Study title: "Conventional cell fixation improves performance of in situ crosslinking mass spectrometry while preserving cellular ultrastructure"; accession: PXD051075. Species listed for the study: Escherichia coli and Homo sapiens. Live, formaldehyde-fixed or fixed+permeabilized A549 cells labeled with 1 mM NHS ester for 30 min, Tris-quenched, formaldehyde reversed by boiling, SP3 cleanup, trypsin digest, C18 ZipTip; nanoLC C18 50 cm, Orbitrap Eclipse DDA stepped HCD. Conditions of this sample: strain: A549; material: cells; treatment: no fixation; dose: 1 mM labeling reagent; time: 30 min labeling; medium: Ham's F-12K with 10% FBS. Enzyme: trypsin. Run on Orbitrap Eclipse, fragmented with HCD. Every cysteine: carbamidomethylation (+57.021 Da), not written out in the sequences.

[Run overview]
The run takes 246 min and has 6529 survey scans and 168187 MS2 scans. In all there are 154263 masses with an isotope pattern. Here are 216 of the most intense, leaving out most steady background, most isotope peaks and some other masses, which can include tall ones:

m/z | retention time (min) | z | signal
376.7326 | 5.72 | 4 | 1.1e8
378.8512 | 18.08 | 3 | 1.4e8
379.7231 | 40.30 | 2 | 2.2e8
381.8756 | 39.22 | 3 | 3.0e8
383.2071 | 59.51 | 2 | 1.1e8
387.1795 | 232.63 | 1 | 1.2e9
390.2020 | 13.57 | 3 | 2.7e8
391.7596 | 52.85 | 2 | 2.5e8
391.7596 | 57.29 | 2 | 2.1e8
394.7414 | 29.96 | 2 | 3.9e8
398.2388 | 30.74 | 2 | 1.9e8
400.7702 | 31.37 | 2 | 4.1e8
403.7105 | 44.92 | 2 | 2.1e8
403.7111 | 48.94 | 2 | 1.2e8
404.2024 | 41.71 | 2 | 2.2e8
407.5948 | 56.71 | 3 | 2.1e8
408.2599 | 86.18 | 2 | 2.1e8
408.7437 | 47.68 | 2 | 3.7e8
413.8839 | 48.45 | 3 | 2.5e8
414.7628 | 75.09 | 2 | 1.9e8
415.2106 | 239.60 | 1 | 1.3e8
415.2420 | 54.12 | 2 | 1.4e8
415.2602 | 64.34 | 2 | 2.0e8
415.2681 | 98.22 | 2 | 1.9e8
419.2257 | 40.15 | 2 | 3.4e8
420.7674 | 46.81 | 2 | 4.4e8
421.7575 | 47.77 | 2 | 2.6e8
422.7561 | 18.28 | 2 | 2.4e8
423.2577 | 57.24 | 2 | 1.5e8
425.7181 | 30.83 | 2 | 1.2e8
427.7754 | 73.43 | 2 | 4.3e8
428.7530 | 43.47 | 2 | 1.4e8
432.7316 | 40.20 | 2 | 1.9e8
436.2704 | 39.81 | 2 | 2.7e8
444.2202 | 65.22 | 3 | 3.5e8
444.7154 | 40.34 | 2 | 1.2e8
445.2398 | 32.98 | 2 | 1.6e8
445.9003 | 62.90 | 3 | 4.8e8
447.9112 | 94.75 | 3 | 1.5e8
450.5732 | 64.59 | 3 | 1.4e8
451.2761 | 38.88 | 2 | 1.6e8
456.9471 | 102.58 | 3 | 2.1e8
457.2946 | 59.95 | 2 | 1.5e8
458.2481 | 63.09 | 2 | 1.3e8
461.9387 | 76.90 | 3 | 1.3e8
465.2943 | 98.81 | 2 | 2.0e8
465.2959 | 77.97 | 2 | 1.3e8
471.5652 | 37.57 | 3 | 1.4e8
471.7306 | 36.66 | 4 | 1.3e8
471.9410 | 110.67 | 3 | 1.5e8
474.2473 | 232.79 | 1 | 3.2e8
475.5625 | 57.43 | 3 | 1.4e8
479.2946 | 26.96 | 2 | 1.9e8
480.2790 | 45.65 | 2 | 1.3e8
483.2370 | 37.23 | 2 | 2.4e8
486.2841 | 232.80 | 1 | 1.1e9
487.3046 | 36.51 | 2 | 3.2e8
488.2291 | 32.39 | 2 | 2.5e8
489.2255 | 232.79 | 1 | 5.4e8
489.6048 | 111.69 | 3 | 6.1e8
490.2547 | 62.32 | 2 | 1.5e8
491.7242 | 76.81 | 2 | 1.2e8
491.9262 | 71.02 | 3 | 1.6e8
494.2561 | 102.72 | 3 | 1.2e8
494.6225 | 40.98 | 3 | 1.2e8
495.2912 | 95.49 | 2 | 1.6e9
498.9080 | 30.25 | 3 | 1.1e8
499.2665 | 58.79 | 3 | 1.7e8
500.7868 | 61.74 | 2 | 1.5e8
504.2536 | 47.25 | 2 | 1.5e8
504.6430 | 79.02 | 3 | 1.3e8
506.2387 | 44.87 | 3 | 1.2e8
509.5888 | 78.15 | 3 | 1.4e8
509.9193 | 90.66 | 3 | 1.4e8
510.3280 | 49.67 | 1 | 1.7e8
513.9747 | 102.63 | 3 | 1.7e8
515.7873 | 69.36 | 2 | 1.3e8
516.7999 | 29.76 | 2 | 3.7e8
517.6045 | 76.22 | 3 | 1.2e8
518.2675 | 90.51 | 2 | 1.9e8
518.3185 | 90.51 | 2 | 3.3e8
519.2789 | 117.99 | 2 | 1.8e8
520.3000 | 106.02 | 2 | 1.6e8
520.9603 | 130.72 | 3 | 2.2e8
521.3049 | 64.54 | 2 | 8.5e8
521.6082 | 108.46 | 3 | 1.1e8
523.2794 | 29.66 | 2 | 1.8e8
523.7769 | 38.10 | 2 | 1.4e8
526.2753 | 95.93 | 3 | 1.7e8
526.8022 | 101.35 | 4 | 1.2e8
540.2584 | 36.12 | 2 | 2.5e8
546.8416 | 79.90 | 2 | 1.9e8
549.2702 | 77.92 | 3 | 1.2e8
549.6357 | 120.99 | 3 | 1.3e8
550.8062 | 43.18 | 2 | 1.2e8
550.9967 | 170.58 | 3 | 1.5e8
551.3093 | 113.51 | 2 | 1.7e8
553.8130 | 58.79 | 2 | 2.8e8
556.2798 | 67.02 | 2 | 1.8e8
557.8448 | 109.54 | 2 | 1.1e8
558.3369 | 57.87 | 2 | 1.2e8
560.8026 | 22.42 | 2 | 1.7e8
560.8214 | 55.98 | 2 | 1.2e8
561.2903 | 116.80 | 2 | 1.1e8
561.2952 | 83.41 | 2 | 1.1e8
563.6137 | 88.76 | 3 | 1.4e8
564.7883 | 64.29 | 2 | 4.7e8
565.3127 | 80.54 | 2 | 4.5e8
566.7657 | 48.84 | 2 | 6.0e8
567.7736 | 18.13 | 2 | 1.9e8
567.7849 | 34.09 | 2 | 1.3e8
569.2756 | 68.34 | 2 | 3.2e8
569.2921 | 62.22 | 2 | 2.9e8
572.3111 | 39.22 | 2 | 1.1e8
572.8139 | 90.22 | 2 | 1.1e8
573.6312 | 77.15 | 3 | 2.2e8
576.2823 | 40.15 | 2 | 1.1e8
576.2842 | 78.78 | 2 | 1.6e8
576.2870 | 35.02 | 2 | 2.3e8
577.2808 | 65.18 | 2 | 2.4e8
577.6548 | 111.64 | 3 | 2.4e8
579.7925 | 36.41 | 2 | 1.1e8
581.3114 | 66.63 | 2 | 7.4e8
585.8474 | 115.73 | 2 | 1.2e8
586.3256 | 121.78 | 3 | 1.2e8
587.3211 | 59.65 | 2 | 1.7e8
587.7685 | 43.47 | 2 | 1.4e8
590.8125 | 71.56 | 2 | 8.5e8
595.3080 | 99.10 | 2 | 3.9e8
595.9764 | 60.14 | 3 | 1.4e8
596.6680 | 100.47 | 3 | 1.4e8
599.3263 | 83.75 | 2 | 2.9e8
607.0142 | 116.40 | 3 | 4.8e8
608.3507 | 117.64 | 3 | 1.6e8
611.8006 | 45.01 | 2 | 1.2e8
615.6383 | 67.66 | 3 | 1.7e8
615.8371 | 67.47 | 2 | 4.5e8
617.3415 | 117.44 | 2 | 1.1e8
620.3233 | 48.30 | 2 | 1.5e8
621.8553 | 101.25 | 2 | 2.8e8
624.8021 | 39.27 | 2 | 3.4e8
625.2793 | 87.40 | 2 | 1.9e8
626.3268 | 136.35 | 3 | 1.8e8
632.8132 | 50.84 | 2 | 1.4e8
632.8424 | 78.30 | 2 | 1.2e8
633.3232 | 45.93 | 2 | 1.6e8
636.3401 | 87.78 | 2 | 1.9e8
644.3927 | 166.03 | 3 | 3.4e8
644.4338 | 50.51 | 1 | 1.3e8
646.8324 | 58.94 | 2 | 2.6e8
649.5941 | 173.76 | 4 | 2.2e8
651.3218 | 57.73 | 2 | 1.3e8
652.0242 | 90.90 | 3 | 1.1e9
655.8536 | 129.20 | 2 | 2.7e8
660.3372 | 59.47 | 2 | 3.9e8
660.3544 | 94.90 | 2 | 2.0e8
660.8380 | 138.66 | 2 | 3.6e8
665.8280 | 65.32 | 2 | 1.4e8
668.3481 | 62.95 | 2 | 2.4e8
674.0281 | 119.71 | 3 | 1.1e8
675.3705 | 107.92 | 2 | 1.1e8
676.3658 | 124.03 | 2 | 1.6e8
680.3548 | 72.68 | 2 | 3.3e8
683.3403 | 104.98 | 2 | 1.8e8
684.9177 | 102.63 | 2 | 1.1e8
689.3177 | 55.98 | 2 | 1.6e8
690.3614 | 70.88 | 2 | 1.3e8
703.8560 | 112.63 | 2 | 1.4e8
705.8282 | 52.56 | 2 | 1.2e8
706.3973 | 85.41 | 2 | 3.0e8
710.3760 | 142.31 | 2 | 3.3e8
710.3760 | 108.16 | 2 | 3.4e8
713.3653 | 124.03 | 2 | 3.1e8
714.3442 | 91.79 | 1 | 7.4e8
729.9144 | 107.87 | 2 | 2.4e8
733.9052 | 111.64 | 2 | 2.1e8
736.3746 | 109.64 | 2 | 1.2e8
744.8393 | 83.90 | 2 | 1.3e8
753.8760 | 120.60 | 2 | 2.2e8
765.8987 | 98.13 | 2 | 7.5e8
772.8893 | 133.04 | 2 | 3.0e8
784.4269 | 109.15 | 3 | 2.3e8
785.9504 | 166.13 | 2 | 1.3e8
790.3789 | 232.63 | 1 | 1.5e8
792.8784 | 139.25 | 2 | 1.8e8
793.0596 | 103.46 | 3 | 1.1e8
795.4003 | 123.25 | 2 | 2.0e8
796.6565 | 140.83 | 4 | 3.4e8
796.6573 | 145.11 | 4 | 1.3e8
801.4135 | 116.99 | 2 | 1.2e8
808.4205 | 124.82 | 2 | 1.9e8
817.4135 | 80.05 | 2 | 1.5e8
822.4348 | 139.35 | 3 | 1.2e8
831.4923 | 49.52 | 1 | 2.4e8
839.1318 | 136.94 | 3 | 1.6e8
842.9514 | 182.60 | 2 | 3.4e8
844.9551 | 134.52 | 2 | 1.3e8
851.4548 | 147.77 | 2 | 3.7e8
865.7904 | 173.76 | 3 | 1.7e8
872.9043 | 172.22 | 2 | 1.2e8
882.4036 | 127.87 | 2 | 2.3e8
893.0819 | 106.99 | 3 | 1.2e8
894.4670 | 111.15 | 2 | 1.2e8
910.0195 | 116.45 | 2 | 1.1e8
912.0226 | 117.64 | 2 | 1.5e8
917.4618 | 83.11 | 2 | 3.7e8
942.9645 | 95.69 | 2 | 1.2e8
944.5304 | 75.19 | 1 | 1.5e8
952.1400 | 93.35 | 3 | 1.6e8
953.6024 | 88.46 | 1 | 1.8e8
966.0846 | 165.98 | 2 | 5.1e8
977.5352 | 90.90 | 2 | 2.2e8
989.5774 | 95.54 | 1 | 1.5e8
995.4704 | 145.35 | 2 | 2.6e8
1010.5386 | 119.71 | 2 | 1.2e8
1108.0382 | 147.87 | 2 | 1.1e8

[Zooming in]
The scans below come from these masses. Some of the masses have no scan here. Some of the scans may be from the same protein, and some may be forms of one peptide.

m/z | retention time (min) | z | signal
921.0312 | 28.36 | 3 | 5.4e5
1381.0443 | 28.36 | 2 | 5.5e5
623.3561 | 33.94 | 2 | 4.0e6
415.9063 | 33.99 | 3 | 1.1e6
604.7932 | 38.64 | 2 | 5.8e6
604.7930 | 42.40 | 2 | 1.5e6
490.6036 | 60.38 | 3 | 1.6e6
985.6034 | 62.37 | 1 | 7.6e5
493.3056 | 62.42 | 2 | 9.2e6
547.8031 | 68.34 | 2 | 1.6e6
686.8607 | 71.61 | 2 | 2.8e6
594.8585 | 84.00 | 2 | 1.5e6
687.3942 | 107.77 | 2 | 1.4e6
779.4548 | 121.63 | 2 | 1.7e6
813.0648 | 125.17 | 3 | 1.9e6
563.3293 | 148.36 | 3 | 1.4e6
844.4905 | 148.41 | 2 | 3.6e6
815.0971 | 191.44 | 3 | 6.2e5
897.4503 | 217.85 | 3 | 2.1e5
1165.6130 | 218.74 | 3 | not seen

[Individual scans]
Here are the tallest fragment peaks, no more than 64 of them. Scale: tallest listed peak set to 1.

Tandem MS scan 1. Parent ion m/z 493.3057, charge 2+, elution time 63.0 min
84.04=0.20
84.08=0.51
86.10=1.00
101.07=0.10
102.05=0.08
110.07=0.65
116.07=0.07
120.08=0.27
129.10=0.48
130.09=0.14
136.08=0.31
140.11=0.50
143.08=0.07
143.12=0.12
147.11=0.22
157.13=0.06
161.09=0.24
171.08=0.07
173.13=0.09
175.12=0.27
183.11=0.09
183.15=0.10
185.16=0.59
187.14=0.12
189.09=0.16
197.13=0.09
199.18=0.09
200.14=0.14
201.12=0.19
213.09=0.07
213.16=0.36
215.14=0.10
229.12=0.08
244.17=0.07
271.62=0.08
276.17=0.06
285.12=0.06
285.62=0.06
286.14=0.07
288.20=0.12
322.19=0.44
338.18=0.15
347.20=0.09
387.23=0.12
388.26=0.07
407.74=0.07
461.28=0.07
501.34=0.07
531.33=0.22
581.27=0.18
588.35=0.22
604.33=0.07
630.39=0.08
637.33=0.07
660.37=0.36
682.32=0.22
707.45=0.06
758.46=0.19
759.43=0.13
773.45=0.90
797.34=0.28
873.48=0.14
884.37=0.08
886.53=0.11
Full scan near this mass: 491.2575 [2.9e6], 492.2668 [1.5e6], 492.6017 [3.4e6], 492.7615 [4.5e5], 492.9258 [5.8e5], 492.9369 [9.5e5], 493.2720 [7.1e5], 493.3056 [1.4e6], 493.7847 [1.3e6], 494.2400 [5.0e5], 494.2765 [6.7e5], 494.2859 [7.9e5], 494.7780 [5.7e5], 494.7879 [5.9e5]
Proposed peptides:
1) VLLEK[Propionyl]ATR (confidence 0.90)
Peak labels: 84.04: Imm-E-H2O; 86.10: Imm-L/I; 102.05: Imm-E; 175.12: y1; 185.16: a2; 213.16: b2; 276.17: y2; 347.20: y3; 387.23: y6++; 531.33: y4; 660.37: y5; 773.45: y6; 886.53: y7

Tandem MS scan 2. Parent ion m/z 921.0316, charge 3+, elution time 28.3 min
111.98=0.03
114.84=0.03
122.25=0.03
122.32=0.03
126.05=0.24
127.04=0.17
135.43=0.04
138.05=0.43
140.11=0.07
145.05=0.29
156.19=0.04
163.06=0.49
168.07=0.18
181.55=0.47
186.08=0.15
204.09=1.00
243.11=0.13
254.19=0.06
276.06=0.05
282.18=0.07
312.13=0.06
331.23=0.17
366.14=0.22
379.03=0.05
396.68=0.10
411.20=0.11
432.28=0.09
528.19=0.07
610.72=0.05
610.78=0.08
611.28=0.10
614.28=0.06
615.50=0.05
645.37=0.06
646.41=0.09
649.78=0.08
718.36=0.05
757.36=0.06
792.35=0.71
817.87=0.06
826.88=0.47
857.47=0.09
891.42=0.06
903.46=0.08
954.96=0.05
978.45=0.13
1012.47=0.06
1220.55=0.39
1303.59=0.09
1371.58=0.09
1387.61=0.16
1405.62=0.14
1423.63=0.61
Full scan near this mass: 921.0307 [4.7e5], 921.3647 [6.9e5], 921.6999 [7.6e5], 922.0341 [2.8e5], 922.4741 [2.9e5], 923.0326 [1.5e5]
Proposed peptides:
1) N[Glycan:HexNAc2Hex7]QSVPLSCCR (confidence 0.90)
Peak labels: 138.05: HexNAc fragment oxonium; 168.07: HexNAc-2H2O oxonium; 186.08: HexNAc-H2O oxonium; 204.09: HexNAc oxonium; 243.11: b2; 312.13: b3-H2O; 366.14: HexHexNAc oxonium; 396.68: y6++; 411.20: b4-H2O; 528.19: Hex2HexNAc oxonium; 610.78: Y0++; 611.28: Y0++ isotope; 792.35: y6; 891.42: y7; 978.45: y8; 1220.55: Y0; 1423.63: Y1

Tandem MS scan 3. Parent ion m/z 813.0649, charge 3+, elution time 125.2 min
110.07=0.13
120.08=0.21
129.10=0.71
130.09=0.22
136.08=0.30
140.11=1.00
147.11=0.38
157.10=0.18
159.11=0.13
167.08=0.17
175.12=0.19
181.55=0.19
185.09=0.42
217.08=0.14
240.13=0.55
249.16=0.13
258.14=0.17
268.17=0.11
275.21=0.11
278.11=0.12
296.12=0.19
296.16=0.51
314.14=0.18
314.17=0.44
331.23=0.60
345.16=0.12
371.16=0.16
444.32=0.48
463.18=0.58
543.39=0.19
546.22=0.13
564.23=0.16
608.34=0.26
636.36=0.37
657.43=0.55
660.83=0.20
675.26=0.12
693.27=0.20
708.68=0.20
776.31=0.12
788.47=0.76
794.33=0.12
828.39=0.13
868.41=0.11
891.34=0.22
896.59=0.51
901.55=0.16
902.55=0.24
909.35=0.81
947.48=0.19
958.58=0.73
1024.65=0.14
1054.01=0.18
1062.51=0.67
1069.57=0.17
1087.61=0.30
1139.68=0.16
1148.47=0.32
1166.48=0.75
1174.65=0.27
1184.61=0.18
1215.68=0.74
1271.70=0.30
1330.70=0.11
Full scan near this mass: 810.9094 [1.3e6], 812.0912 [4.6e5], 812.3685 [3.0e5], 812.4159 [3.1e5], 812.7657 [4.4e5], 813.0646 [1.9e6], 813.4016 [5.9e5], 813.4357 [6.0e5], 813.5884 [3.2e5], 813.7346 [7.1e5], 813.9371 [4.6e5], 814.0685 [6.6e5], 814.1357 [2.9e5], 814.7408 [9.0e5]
Proposed peptides:
1) EKPSYDTETDPSEGLMNVLK[Propionyl]K (confidence 0.90)
Peak labels: 129.10: y1-H2O; 130.09: y1-NH3; 136.08: Imm-Y; 147.11: y1; 240.13: b2-H2O; 258.14: b2; 296.12: internal TDP-H2O; 314.14: internal TDP; 331.23: y2; 345.16: internal MNV; 371.16: internal PSEG; 444.32: y3; 463.18: internal PSYD; 543.39: y4; 564.23: internal PSYDT; 636.36: y11++; 657.43: y5; 693.27: internal PSYDTE; 788.47: y6; 901.55: y7; 958.58: y8; 1087.61: y9; 1148.47: b10-H2O; 1166.48: b10; 1174.65: y10; 1271.70: y11

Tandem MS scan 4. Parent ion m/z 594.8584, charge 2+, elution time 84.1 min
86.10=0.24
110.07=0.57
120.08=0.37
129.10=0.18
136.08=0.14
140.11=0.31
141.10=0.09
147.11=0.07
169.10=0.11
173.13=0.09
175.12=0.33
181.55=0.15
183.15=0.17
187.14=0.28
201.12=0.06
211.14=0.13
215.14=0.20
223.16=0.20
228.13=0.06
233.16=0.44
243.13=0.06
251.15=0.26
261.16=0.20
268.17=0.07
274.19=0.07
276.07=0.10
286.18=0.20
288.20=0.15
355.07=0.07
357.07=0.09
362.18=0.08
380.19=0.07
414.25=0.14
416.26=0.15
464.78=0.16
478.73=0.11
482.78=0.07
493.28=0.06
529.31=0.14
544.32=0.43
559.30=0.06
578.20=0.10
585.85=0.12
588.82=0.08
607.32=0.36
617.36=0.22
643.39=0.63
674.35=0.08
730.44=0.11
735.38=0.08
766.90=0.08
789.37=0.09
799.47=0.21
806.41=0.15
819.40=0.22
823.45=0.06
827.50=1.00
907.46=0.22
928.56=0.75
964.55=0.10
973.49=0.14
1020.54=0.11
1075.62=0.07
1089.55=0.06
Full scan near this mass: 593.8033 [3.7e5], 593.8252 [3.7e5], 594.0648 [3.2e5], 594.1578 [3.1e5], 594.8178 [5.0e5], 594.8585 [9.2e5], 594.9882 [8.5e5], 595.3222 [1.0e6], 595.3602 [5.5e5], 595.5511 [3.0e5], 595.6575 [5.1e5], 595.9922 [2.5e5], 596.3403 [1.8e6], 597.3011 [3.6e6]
Proposed peptides:
1) LFTK[Propionyl]VQQIR (confidence 0.90)
Peak labels: 86.10: Imm-L/I; 120.08: Imm-F; 175.12: y1; 228.13: internal VQ; 233.16: a2; 261.16: b2; 268.17: internal TK[Propionyl]-H2O; 286.18: internal TK[Propionyl]; 288.20: y2; 414.25: y6++; 416.26: y3; 464.78: y7++; 544.32: y4; 585.85: prec-H2O++; 643.39: y5; 928.56: y7; 1075.62: y8

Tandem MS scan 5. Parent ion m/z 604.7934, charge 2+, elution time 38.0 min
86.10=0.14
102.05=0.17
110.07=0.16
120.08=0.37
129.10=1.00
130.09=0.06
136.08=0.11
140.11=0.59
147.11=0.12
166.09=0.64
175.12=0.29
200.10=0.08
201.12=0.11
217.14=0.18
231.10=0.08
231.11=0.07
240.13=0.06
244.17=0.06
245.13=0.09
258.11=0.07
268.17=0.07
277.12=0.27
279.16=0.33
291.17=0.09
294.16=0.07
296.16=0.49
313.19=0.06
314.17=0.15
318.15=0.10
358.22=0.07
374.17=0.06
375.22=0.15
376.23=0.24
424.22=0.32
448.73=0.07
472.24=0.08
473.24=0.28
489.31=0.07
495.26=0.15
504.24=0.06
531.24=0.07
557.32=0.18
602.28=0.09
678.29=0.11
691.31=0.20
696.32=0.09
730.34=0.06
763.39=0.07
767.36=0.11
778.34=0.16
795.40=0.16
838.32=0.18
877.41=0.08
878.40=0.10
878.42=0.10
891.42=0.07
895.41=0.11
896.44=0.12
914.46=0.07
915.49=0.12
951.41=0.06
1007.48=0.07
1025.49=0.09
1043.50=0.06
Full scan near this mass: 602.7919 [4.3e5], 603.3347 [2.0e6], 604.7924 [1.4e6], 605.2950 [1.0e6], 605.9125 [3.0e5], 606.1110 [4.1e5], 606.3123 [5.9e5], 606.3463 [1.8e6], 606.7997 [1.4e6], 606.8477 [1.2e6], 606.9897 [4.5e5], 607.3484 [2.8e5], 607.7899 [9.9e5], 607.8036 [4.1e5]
Proposed peptides:
1) EK[Propionyl]QAKGDTEF (confidence 0.90)
Peak labels: 102.05: a1; 120.08: Imm-F; 166.09: y1; 277.12: y2-H2O; 296.16: b2-H2O; 314.17: b2; 424.22: b3-H2O; 448.73: b8-H2O++; 495.26: b4-H2O; 696.32: y6; 767.36: y7; 795.40: b7-H2O; 877.41: y8-H2O; 895.41: y8; 896.44: b8-H2O; 914.46: b8; 1025.49: b9-H2O; 1043.50: b9

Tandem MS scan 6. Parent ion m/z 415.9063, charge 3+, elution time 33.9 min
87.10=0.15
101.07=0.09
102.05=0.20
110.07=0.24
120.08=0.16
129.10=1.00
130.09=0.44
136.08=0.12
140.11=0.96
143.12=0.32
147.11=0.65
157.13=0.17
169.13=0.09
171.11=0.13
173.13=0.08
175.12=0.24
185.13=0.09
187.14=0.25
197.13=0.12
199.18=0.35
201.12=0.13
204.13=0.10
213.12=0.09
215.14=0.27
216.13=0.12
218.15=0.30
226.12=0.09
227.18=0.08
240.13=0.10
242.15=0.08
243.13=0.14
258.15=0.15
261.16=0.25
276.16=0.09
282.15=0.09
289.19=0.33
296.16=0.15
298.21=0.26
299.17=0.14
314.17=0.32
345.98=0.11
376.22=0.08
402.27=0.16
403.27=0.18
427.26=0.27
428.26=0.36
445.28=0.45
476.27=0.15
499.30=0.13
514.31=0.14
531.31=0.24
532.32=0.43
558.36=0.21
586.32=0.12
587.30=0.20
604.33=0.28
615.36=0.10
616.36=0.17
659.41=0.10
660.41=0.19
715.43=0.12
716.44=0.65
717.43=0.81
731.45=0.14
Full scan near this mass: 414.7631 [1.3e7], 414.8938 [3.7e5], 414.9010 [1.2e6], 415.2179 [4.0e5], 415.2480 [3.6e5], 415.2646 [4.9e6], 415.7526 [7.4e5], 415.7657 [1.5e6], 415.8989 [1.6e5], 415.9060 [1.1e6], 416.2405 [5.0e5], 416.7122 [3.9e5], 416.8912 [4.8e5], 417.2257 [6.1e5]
Proposed peptides:
1) SKIETEIK[Propionyl]NK (confidence 0.85)
2) something unlisted (confidence 0.15)
Peak labels: 102.05: Imm-E; 129.10: y1-H2O; 130.09: y1-NH3; 147.11: y1; 216.13: b2; 261.16: y2; 445.28: y3; 558.36: y4

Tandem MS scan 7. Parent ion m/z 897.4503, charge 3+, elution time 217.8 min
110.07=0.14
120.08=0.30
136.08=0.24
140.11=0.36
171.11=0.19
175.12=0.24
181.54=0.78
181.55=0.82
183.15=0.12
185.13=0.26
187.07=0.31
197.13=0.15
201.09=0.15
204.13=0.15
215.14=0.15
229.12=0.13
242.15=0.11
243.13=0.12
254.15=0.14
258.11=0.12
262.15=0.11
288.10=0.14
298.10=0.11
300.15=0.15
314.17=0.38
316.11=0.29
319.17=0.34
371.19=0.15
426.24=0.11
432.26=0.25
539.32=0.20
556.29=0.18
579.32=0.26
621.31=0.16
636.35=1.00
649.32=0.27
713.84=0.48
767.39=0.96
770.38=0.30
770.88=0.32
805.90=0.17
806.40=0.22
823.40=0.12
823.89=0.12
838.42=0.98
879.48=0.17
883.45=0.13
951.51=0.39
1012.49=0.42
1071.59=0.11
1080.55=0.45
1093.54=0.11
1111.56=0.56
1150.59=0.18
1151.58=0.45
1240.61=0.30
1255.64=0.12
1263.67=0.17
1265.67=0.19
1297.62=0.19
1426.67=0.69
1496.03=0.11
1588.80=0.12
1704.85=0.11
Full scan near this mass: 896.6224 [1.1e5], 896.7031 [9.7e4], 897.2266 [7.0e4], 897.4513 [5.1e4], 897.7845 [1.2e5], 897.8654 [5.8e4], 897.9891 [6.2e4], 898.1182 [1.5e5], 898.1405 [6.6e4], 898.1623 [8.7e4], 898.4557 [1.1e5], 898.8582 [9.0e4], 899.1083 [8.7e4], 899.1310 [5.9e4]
Proposed peptides:
1) APGTVLSQEEVEGELAELAMGFLGSR (confidence 0.90)
2) PAGTVLSQEEVEGELAELAMGFLGSR (confidence 0.10)
Peak labels (best match): 120.08: Imm-F; 171.11: internal LG; 175.12: y1; 185.13: internal LA; 187.07: internal EG; 201.09: internal AE; 215.14: internal EL-CO; 229.12: internal EV; 243.13: internal EL; 258.11: internal QE; 262.15: y2; 298.10: internal EGE-H2O; 300.15: internal GEL; 314.17: internal ELA; 316.11: internal EGE; 319.17: y3; 371.19: internal GELA; 426.24: b5; 432.26: y4; 539.32: b6; 579.32: y5; 636.35: y6; 767.39: y7; 838.42: y8; 883.45: b9; 951.51: y9; 1012.49: b10; 1080.55: y10; 1093.54: b11-H2O; 1111.56: b11; 1151.58: y11; 1240.61: b12; 1297.62: b13; 1426.67: b14

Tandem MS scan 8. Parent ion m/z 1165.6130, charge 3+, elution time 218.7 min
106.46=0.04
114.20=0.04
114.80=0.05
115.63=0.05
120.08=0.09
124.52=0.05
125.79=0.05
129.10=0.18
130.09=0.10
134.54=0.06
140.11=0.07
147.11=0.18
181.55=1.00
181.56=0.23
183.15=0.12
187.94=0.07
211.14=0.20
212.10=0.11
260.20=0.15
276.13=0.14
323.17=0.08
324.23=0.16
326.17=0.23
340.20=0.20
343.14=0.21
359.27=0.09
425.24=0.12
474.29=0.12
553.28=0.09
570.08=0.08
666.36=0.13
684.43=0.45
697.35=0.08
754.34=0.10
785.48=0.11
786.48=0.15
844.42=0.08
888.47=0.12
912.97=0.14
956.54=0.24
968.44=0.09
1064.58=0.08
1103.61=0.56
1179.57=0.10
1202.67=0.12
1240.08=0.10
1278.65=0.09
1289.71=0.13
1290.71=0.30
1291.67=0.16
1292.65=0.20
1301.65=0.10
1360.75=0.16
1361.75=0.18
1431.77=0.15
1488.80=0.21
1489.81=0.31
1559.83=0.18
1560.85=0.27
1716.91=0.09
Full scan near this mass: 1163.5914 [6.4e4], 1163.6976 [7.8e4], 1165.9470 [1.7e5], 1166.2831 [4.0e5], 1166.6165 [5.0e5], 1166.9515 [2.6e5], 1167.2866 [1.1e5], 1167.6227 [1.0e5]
Proposed peptides:
1) DNPNK[Propionyl]PMNPLITGVFGAIAGAASVFGNTPLDVIK (confidence 0.40)
2) something unlisted (confidence 0.60)
Peak labels: 120.08: Imm-F; 129.10: y1-H2O; 130.09: y1-NH3; 147.11: y1; 260.20: y2; 276.13: internal FGA; 324.23: internal PLI; 326.17: internal PLD; 343.14: internal PMN; 359.27: y3; 425.24: internal PLDV; 474.29: y4; 553.28: internal PMNPL; 666.36: internal PMNPLI; 684.43: y6; 785.48: y7; 956.54: y9; 1103.61: y10; 1202.67: y11; 1289.71: y12; 1360.75: y13; 1361.75: y13 isotope; 1431.77: y14; 1488.80: y15; 1489.81: y15 isotope; 1559.83: y16; 1560.85: y16 isotope

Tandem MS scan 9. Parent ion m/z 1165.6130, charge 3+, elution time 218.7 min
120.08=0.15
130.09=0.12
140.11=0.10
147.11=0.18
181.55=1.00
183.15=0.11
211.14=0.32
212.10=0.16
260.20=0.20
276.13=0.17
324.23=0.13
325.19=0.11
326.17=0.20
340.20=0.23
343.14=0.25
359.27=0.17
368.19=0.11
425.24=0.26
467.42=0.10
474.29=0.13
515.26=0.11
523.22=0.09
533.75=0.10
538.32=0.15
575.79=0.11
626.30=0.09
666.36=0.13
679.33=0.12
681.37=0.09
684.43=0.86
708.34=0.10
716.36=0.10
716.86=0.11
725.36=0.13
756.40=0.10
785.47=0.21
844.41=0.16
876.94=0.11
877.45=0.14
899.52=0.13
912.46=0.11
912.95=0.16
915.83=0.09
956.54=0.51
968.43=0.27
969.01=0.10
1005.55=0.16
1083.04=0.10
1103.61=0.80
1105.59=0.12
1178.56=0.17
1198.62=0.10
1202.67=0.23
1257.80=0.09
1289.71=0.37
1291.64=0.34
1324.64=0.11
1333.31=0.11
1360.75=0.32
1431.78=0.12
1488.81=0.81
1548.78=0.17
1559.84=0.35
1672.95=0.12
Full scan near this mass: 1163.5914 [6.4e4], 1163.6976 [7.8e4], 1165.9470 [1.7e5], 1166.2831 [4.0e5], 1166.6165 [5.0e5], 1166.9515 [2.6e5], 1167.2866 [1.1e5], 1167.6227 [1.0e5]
Proposed peptides:
1) DNPNK[Propionyl]PMNPLITGVFGAIAGAASVFGNTPLDVIK (confidence 0.40)
2) something unlisted (confidence 0.60)
Peak labels: 120.08: Imm-F; 130.09: y1-NH3; 147.11: y1; 183.15: internal PL-CO; 211.14: internal PL; 212.10: internal NP; 260.20: y2; 276.13: internal FGA; 324.23: internal PLI; 325.19: internal NPL; 326.17: internal PLD; 343.14: internal PMN; 359.27: y3; 425.24: internal PLDV; 474.29: y4; 538.32: internal PLDVI; 666.36: internal PMNPLI; 684.43: y6; 785.47: y7; 899.52: y8; 956.54: y9; 1103.61: y10; 1202.67: y11; 1289.71: y12; 1360.75: y13; 1431.78: y14; 1488.81: y15; 1559.84: y16

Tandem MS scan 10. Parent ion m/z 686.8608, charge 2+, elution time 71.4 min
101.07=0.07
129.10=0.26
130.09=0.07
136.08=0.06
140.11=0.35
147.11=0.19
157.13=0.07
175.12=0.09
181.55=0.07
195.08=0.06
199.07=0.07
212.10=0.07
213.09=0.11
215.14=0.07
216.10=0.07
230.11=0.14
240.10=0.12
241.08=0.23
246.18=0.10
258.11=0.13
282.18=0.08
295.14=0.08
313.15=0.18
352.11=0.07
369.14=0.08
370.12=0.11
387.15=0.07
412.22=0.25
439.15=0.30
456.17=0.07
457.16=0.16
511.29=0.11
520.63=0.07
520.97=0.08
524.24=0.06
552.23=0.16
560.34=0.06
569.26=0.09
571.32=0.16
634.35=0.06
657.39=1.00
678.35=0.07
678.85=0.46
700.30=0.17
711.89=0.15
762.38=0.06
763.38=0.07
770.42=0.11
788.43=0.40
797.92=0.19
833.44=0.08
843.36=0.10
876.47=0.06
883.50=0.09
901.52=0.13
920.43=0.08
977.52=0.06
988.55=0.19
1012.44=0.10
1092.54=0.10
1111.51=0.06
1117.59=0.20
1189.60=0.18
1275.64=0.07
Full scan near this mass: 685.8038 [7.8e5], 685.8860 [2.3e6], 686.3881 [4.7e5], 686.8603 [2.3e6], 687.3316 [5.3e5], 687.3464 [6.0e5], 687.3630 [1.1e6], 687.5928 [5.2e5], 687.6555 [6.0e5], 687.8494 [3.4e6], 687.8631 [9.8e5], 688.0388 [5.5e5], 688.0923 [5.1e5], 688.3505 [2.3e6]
Proposed peptides:
1) ISNPVYRMQHK (confidence 0.70)
2) QEELEAALQRGK with an M+1 precursor (confidence 0.05)
3) something unlisted (confidence 0.25)
Peak labels (best match): 101.07: Imm-Q; 129.10: y1-H2O; 130.09: y1-NH3; 136.08: Imm-Y; 147.11: y1; 412.22: b4; 511.29: b5; 678.35: prec-NH3++
Likely co-fragmented peptide: QEESLMPSQVVK [z=2] - 246.18: y2; 258.11: b2; 387.15: b3; 560.34: y5; 657.39: y6; 788.43: y7; 901.52: y8; 988.55: y9; 1117.59: y10

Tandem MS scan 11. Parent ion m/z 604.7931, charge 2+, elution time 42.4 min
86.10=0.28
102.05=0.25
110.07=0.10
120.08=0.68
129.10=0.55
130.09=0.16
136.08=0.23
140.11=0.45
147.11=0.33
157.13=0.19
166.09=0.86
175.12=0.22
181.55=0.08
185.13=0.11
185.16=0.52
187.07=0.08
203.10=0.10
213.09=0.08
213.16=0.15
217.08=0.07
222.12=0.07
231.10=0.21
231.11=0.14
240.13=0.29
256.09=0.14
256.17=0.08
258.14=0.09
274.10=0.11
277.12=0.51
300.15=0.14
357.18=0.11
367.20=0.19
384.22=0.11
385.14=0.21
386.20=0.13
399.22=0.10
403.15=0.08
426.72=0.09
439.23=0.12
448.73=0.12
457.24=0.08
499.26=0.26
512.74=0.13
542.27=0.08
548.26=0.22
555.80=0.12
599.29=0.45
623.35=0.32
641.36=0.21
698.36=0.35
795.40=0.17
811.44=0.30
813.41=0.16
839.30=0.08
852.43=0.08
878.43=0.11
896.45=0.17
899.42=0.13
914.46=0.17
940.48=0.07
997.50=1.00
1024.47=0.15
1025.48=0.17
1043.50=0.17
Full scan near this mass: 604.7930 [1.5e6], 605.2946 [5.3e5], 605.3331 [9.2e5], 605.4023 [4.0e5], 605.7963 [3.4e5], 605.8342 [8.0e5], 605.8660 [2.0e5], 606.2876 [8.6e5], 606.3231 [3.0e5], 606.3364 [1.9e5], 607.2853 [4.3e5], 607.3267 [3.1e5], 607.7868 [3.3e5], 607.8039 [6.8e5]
Same precursor as scan 5, but 4 min later. A modification may sit on another residue here, which would move the fragments between the two sites. Shared peaks include scan 5's b8, b9 and y1.
Proposed peptides:
1) EKQAK[Propionyl]GDTEF (confidence 0.90)
Peak labels: 102.05: a1; 120.08: Imm-F; 166.09: y1; 240.13: b2-H2O; 256.09: internal GDT-H2O; 258.14: b2; 274.10: internal GDT; 277.12: y2-H2O; 357.18: internal K[Propionyl]GD; 384.22: internal QAK[Propionyl]; 386.20: b3; 403.15: internal GDTE; 439.23: b4-H2O; 448.73: b8-H2O++; 457.24: b4; 623.35: b5-H2O; 641.36: b5; 795.40: b7-H2O; 813.41: b7; 896.45: b8-H2O; 914.46: b8; 1025.48: b9-H2O; 1043.50: b9

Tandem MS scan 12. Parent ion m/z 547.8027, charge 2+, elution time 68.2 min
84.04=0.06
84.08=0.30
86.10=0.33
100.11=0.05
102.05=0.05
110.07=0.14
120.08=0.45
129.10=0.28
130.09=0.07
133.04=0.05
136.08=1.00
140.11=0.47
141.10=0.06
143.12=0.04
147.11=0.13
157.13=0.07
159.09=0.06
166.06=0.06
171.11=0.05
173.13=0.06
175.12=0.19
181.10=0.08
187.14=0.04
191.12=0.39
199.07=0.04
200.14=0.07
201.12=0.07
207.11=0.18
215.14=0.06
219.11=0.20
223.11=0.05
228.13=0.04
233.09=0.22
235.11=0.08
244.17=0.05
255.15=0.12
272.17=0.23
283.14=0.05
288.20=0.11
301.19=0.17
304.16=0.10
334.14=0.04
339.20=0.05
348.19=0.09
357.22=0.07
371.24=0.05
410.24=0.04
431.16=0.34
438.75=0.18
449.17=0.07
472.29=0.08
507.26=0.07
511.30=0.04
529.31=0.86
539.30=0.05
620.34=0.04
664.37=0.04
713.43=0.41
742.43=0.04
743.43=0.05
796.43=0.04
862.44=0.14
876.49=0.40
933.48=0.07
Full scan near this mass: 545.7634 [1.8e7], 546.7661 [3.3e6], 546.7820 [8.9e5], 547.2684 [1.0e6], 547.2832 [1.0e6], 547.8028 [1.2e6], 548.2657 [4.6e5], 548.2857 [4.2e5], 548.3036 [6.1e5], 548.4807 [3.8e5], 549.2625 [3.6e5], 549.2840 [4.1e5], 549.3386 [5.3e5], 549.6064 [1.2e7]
Proposed peptides:
1) AFYK[Propionyl]GTVPR (confidence 0.90)
Peak labels: 120.08: Imm-F; 136.08: Imm-Y; 173.13: internal TV-CO; 175.12: y1; 191.12: a2; 201.12: internal TV; 219.11: b2; 228.13: y4-NH3++; 255.15: y2-NH3; 272.17: y2; 348.19: internal YK[Propionyl]; 357.22: y6++; 371.24: y3; 438.75: y7++; 472.29: y4; 511.30: y5-H2O; 529.31: y5; 713.43: y6; 876.49: y7

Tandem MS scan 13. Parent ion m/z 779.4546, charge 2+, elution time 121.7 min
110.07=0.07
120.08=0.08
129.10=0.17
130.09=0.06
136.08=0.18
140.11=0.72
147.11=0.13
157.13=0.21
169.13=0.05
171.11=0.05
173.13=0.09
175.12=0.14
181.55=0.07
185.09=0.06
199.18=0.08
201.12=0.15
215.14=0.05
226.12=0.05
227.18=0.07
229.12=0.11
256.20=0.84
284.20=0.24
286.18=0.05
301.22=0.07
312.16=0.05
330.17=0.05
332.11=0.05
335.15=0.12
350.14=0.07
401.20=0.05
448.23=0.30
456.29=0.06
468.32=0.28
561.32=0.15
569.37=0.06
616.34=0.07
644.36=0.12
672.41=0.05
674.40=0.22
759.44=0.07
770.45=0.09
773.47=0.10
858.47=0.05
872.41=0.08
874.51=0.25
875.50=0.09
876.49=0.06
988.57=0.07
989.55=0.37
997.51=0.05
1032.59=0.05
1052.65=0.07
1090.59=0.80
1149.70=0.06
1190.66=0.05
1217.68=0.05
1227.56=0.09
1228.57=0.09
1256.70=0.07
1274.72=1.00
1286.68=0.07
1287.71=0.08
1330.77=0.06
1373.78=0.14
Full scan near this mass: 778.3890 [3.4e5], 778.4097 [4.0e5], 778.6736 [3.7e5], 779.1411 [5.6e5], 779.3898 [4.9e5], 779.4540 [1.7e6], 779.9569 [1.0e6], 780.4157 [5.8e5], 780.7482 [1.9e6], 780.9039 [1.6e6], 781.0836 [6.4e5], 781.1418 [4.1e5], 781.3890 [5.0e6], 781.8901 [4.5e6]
Proposed peptides:
1) K[Propionyl]VK[Propionyl]TDTVLILCR (confidence 0.75)
2) [Propionyl]-KVK[Propionyl]TDTVLILCR (confidence 0.15)
Peak labels (best match): 157.13: a1; 173.13: internal TV-CO; 175.12: y1; 199.18: internal LI-CO; 201.12: internal TV; 227.18: internal LI; 256.20: a2; 284.20: b2; 286.18: internal K[Propionyl]T; 335.15: y2; 401.20: internal K[Propionyl]TD; 448.23: y3; 468.32: b3; 561.32: y4; 569.37: b4; 674.40: y5; 770.45: prec-H2O++; 773.47: y6; 874.51: y7; 989.55: y8; 1090.59: y9; 1256.70: y10-H2O; 1274.72: y10; 1373.78: y11

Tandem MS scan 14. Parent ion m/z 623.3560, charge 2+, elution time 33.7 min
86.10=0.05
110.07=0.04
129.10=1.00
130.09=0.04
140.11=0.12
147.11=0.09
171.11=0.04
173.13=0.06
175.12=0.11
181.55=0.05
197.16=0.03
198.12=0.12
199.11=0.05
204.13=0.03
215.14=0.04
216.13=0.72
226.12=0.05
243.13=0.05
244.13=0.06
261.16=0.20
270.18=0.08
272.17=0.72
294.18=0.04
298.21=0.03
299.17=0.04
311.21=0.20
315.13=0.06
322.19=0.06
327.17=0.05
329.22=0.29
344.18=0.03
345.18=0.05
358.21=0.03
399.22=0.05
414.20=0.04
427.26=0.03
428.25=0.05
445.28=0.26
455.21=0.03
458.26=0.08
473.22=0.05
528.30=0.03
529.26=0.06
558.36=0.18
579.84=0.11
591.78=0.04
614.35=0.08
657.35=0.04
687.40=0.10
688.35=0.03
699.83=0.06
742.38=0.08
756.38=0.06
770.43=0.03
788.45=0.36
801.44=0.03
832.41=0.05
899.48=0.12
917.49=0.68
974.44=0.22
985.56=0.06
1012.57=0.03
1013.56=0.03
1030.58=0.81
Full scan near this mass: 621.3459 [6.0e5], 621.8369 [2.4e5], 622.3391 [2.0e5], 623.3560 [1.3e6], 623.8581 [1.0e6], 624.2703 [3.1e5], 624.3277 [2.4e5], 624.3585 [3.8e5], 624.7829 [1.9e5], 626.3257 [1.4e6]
The same neutral mass as scan 6, at another charge and at about the same time. Shared peaks include scan 6's b2, y1, y2, y3 and y4.
Proposed peptides:
1) SKIETEIK[Propionyl]NK (confidence 0.90)
Peak labels: 86.10: Imm-L/I; 129.10: y1-H2O; 130.09: y1-NH3; 147.11: y1; 198.12: b2-H2O; 199.11: b2-NH3; 215.14: internal IE-CO; 216.13: b2; 243.13: internal IE; 244.13: y2-NH3; 261.16: y2; 298.21: internal IK[Propionyl]; 299.17: internal K[Propionyl]N; 311.21: b3-H2O; 329.22: b3; 344.18: internal IET; 427.26: internal EIK[Propionyl]; 428.25: y3-NH3; 445.28: y3; 458.26: b4; 473.22: internal IETE; 528.30: internal TEIK[Propionyl]; 558.36: y4; 579.84: y9++; 614.35: prec-H2O++; 687.40: y5; 688.35: b6; 788.45: y6; 801.44: b7; 899.48: y7-H2O; 917.49: y7; 985.56: b8; 1012.57: y8-H2O; 1013.56: y8-NH3; 1030.58: y8

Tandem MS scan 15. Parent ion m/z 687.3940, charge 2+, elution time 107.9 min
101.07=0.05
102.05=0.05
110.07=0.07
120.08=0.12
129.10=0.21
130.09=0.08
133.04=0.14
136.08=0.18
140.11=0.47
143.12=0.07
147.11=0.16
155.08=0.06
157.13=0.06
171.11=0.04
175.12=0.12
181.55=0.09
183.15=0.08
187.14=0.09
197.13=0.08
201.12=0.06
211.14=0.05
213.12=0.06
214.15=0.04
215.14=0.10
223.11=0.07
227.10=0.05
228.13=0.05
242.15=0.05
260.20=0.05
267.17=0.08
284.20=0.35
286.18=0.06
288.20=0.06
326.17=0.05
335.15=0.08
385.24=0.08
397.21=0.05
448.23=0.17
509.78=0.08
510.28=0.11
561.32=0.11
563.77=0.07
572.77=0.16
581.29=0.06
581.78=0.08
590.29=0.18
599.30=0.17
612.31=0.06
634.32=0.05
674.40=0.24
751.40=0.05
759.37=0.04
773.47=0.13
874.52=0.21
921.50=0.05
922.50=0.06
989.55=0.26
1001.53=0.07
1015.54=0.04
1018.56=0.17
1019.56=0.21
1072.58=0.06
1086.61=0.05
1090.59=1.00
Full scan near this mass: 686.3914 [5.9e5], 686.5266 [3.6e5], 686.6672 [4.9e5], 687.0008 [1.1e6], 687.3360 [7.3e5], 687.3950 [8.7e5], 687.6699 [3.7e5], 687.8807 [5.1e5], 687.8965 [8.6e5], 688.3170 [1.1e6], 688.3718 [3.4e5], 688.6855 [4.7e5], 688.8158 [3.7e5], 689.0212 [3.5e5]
Proposed peptides:
1) VK[Propionyl]TDTVLILCR (confidence 0.90)
Peak labels: 133.04: Imm-C(cam); 175.12: y1; 267.17: b2-NH3; 284.20: b2; 335.15: y2; 385.24: b3; 448.23: y3; 561.32: y4; 674.40: y5; 773.47: y6; 874.52: y7; 989.55: y8; 1072.58: y9-H2O; 1090.59: y9

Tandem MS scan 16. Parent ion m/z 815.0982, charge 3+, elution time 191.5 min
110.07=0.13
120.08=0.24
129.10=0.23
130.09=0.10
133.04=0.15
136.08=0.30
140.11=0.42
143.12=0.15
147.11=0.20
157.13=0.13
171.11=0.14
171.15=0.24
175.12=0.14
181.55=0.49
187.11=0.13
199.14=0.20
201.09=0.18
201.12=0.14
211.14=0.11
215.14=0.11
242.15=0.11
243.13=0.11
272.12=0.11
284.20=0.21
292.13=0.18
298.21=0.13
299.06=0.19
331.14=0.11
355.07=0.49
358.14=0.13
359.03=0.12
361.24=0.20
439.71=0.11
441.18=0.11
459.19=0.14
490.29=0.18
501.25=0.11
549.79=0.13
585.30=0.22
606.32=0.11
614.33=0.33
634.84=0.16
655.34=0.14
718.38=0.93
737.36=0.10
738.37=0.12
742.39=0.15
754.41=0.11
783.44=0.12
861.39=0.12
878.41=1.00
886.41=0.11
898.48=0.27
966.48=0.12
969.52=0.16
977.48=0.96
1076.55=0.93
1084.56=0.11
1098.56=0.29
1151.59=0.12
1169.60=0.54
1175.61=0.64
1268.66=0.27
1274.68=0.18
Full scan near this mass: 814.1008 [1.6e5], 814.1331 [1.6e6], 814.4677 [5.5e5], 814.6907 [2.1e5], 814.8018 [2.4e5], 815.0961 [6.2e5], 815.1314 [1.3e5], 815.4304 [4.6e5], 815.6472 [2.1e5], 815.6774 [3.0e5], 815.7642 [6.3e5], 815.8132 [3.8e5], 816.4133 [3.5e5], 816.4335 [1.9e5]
Proposed peptides:
1) GLLCGLGAGVAEAVVVVCPMETIK (confidence 0.99)
Peak labels: 129.10: y1-H2O; 130.09: y1-NH3; 133.04: Imm-C(cam); 143.12: a2; 147.11: y1; 171.11: b2; 171.15: internal VV-CO; 199.14: internal VV; 201.09: internal AE; 215.14: internal TI; 242.15: internal LGA; 272.12: internal AEA; 284.20: b3; 298.21: internal VVV; 331.14: internal LCG; 358.14: internal PME; 361.24: y3; 439.71: y7++; 459.19: internal PMET; 490.29: y4; 501.25: b5; 614.33: b6; 718.38: y6; 742.39: b8; 861.39: y7-NH3; 878.41: y7; 898.48: b10; 969.52: b11; 977.48: y8; 1076.55: y9; 1098.56: b12; 1151.59: b13-H2O; 1169.60: b13; 1175.61: y10; 1268.66: b14; 1274.68: y11

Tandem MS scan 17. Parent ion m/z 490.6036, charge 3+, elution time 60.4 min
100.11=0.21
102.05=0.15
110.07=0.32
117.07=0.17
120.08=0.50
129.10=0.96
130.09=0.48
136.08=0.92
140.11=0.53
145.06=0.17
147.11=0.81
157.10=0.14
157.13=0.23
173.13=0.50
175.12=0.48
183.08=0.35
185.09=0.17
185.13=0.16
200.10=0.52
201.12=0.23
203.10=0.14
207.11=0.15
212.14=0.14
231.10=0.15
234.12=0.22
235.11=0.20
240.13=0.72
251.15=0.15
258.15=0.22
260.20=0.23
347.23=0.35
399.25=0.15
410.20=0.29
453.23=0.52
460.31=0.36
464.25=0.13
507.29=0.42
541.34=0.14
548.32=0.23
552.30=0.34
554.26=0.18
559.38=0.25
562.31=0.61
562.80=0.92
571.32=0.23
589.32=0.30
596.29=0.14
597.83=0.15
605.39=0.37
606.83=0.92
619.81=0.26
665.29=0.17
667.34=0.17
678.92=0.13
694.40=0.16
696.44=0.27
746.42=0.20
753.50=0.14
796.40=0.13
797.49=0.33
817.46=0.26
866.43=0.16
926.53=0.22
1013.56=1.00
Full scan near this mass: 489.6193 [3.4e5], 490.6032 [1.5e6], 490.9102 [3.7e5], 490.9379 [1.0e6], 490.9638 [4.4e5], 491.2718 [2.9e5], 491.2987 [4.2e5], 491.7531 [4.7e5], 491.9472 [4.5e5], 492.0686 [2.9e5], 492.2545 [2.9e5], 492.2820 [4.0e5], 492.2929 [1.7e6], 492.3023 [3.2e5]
Proposed peptides: no peptide assigned

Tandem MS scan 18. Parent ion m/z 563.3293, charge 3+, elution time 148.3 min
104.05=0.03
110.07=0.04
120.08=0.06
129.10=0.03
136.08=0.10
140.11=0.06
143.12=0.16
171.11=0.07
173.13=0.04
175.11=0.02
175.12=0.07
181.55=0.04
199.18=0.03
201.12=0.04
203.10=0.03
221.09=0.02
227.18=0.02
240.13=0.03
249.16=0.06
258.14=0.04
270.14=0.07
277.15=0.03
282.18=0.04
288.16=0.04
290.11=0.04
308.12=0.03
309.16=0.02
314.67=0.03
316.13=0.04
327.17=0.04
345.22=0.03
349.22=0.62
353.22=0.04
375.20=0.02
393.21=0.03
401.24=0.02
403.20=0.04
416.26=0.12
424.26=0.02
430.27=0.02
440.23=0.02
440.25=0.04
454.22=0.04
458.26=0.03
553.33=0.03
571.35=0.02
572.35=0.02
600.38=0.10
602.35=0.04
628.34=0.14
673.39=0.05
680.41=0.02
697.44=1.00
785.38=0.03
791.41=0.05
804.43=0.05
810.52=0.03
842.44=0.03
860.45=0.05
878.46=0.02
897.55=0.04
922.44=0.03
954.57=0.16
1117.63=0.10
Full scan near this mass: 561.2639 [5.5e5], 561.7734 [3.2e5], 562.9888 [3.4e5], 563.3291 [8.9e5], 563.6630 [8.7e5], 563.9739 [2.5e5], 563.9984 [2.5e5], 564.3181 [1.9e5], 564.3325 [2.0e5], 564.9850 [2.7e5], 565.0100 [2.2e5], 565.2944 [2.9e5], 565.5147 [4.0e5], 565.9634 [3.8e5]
Proposed peptides:
1) GLSSLLYGSIPK[Propionyl]AAVR (confidence 0.90)
Peak labels: 136.08: Imm-Y; 143.12: a2; 171.11: b2; 173.13: internal LS-CO; 175.12: y1; 199.18: internal LL-CO; 201.12: internal LS; 221.09: internal YG; 227.18: internal LL; 240.13: b3-H2O; 249.16: internal LY-CO; 258.14: b3; 270.14: internal LSS-H2O; 277.15: internal LY; 282.18: internal PK[Propionyl]; 288.16: internal LSS; 290.11: internal YGS-H2O; 308.12: internal YGS; 327.17: b4-H2O; 345.22: y3; 349.22: y6++; 353.22: internal PK[Propionyl]A; 401.24: internal LSSL; 416.26: y4; 424.26: internal PK[Propionyl]AA; 430.27: a5; 440.25: b5-H2O; 458.26: b5; 553.33: b6-H2O; 571.35: b6; 600.38: y5; 680.41: y6-NH3; 697.44: y6; 810.52: y7; 860.45: b9-H2O; 878.46: b9; 897.55: y8; 954.57: y9; 1117.63: y10

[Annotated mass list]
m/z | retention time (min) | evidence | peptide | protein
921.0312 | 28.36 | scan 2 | N[Glycan:HexNAc2Hex7]QSVPLSCCR | TSPAN3
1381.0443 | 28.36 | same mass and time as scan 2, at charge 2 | N[Glycan:HexNAc2Hex7]QSVPLSCCR | TSPAN3
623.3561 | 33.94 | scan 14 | SKIETEIK[Propionyl]NK | CACYBP
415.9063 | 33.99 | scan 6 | SKIETEIK[Propionyl]NK | CACYBP
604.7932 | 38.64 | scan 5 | EK[Propionyl]QAKGDTEF | CACYBP
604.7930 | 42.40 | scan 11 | EKQAK[Propionyl]GDTEF | CACYBP
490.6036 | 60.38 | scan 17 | no label | -
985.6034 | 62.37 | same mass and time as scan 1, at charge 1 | VLLEK[Propionyl]ATR | CACYBP
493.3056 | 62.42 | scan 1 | VLLEK[Propionyl]ATR | CACYBP
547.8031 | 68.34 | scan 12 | AFYK[Propionyl]GTVPR | SLC25A1
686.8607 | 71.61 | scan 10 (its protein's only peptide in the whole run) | ISNPVYRMQHK (uncertain) | MMRN1, if the peptide is right (rests on one peptide)
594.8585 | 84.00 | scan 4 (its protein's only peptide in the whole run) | LFTK[Propionyl]VQQIR | NT5E (rests on one peptide)
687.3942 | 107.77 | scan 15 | VK[Propionyl]TDTVLILCR | CACYBP
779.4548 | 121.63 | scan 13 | K[Propionyl]VK[Propionyl]TDTVLILCR (site uncertain) | CACYBP
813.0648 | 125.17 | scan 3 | EKPSYDTETDPSEGLMNVLK[Propionyl]K | CACYBP
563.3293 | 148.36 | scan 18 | GLSSLLYGSIPK[Propionyl]AAVR | SLC25A1
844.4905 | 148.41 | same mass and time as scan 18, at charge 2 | GLSSLLYGSIPK[Propionyl]AAVR | SLC25A1
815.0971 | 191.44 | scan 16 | GLLCGLGAGVAEAVVVVCPMETIK | SLC25A1
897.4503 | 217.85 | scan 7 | APGTVLSQEEVEGELAELAMGFLGSR | PPM1F
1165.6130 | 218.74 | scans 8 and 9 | DNPNK[Propionyl]PMNPLITGVFGAIAGAASVFGNTPLDVIK (only a guess) | SLC25A1, if the peptide is right

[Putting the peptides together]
- Scans 1, 3, 5, 6, 11, 13, 14 and 15: 6 peptides of Calcyclin-binding protein (CACYBP, Q9HB71). These scans cover residues 15-22, 34-43, 144-155, 177-197 and 219-228 of its 228 residues.
- Scans 12, 16 and 18: 3 peptides of Tricarboxylate transport protein, mitochondrial (SLC25A1, P53007). These scans cover residues 86-101, 124-147 and 274-282 of its 311 residues. Scans 8 and 9 may belong here too.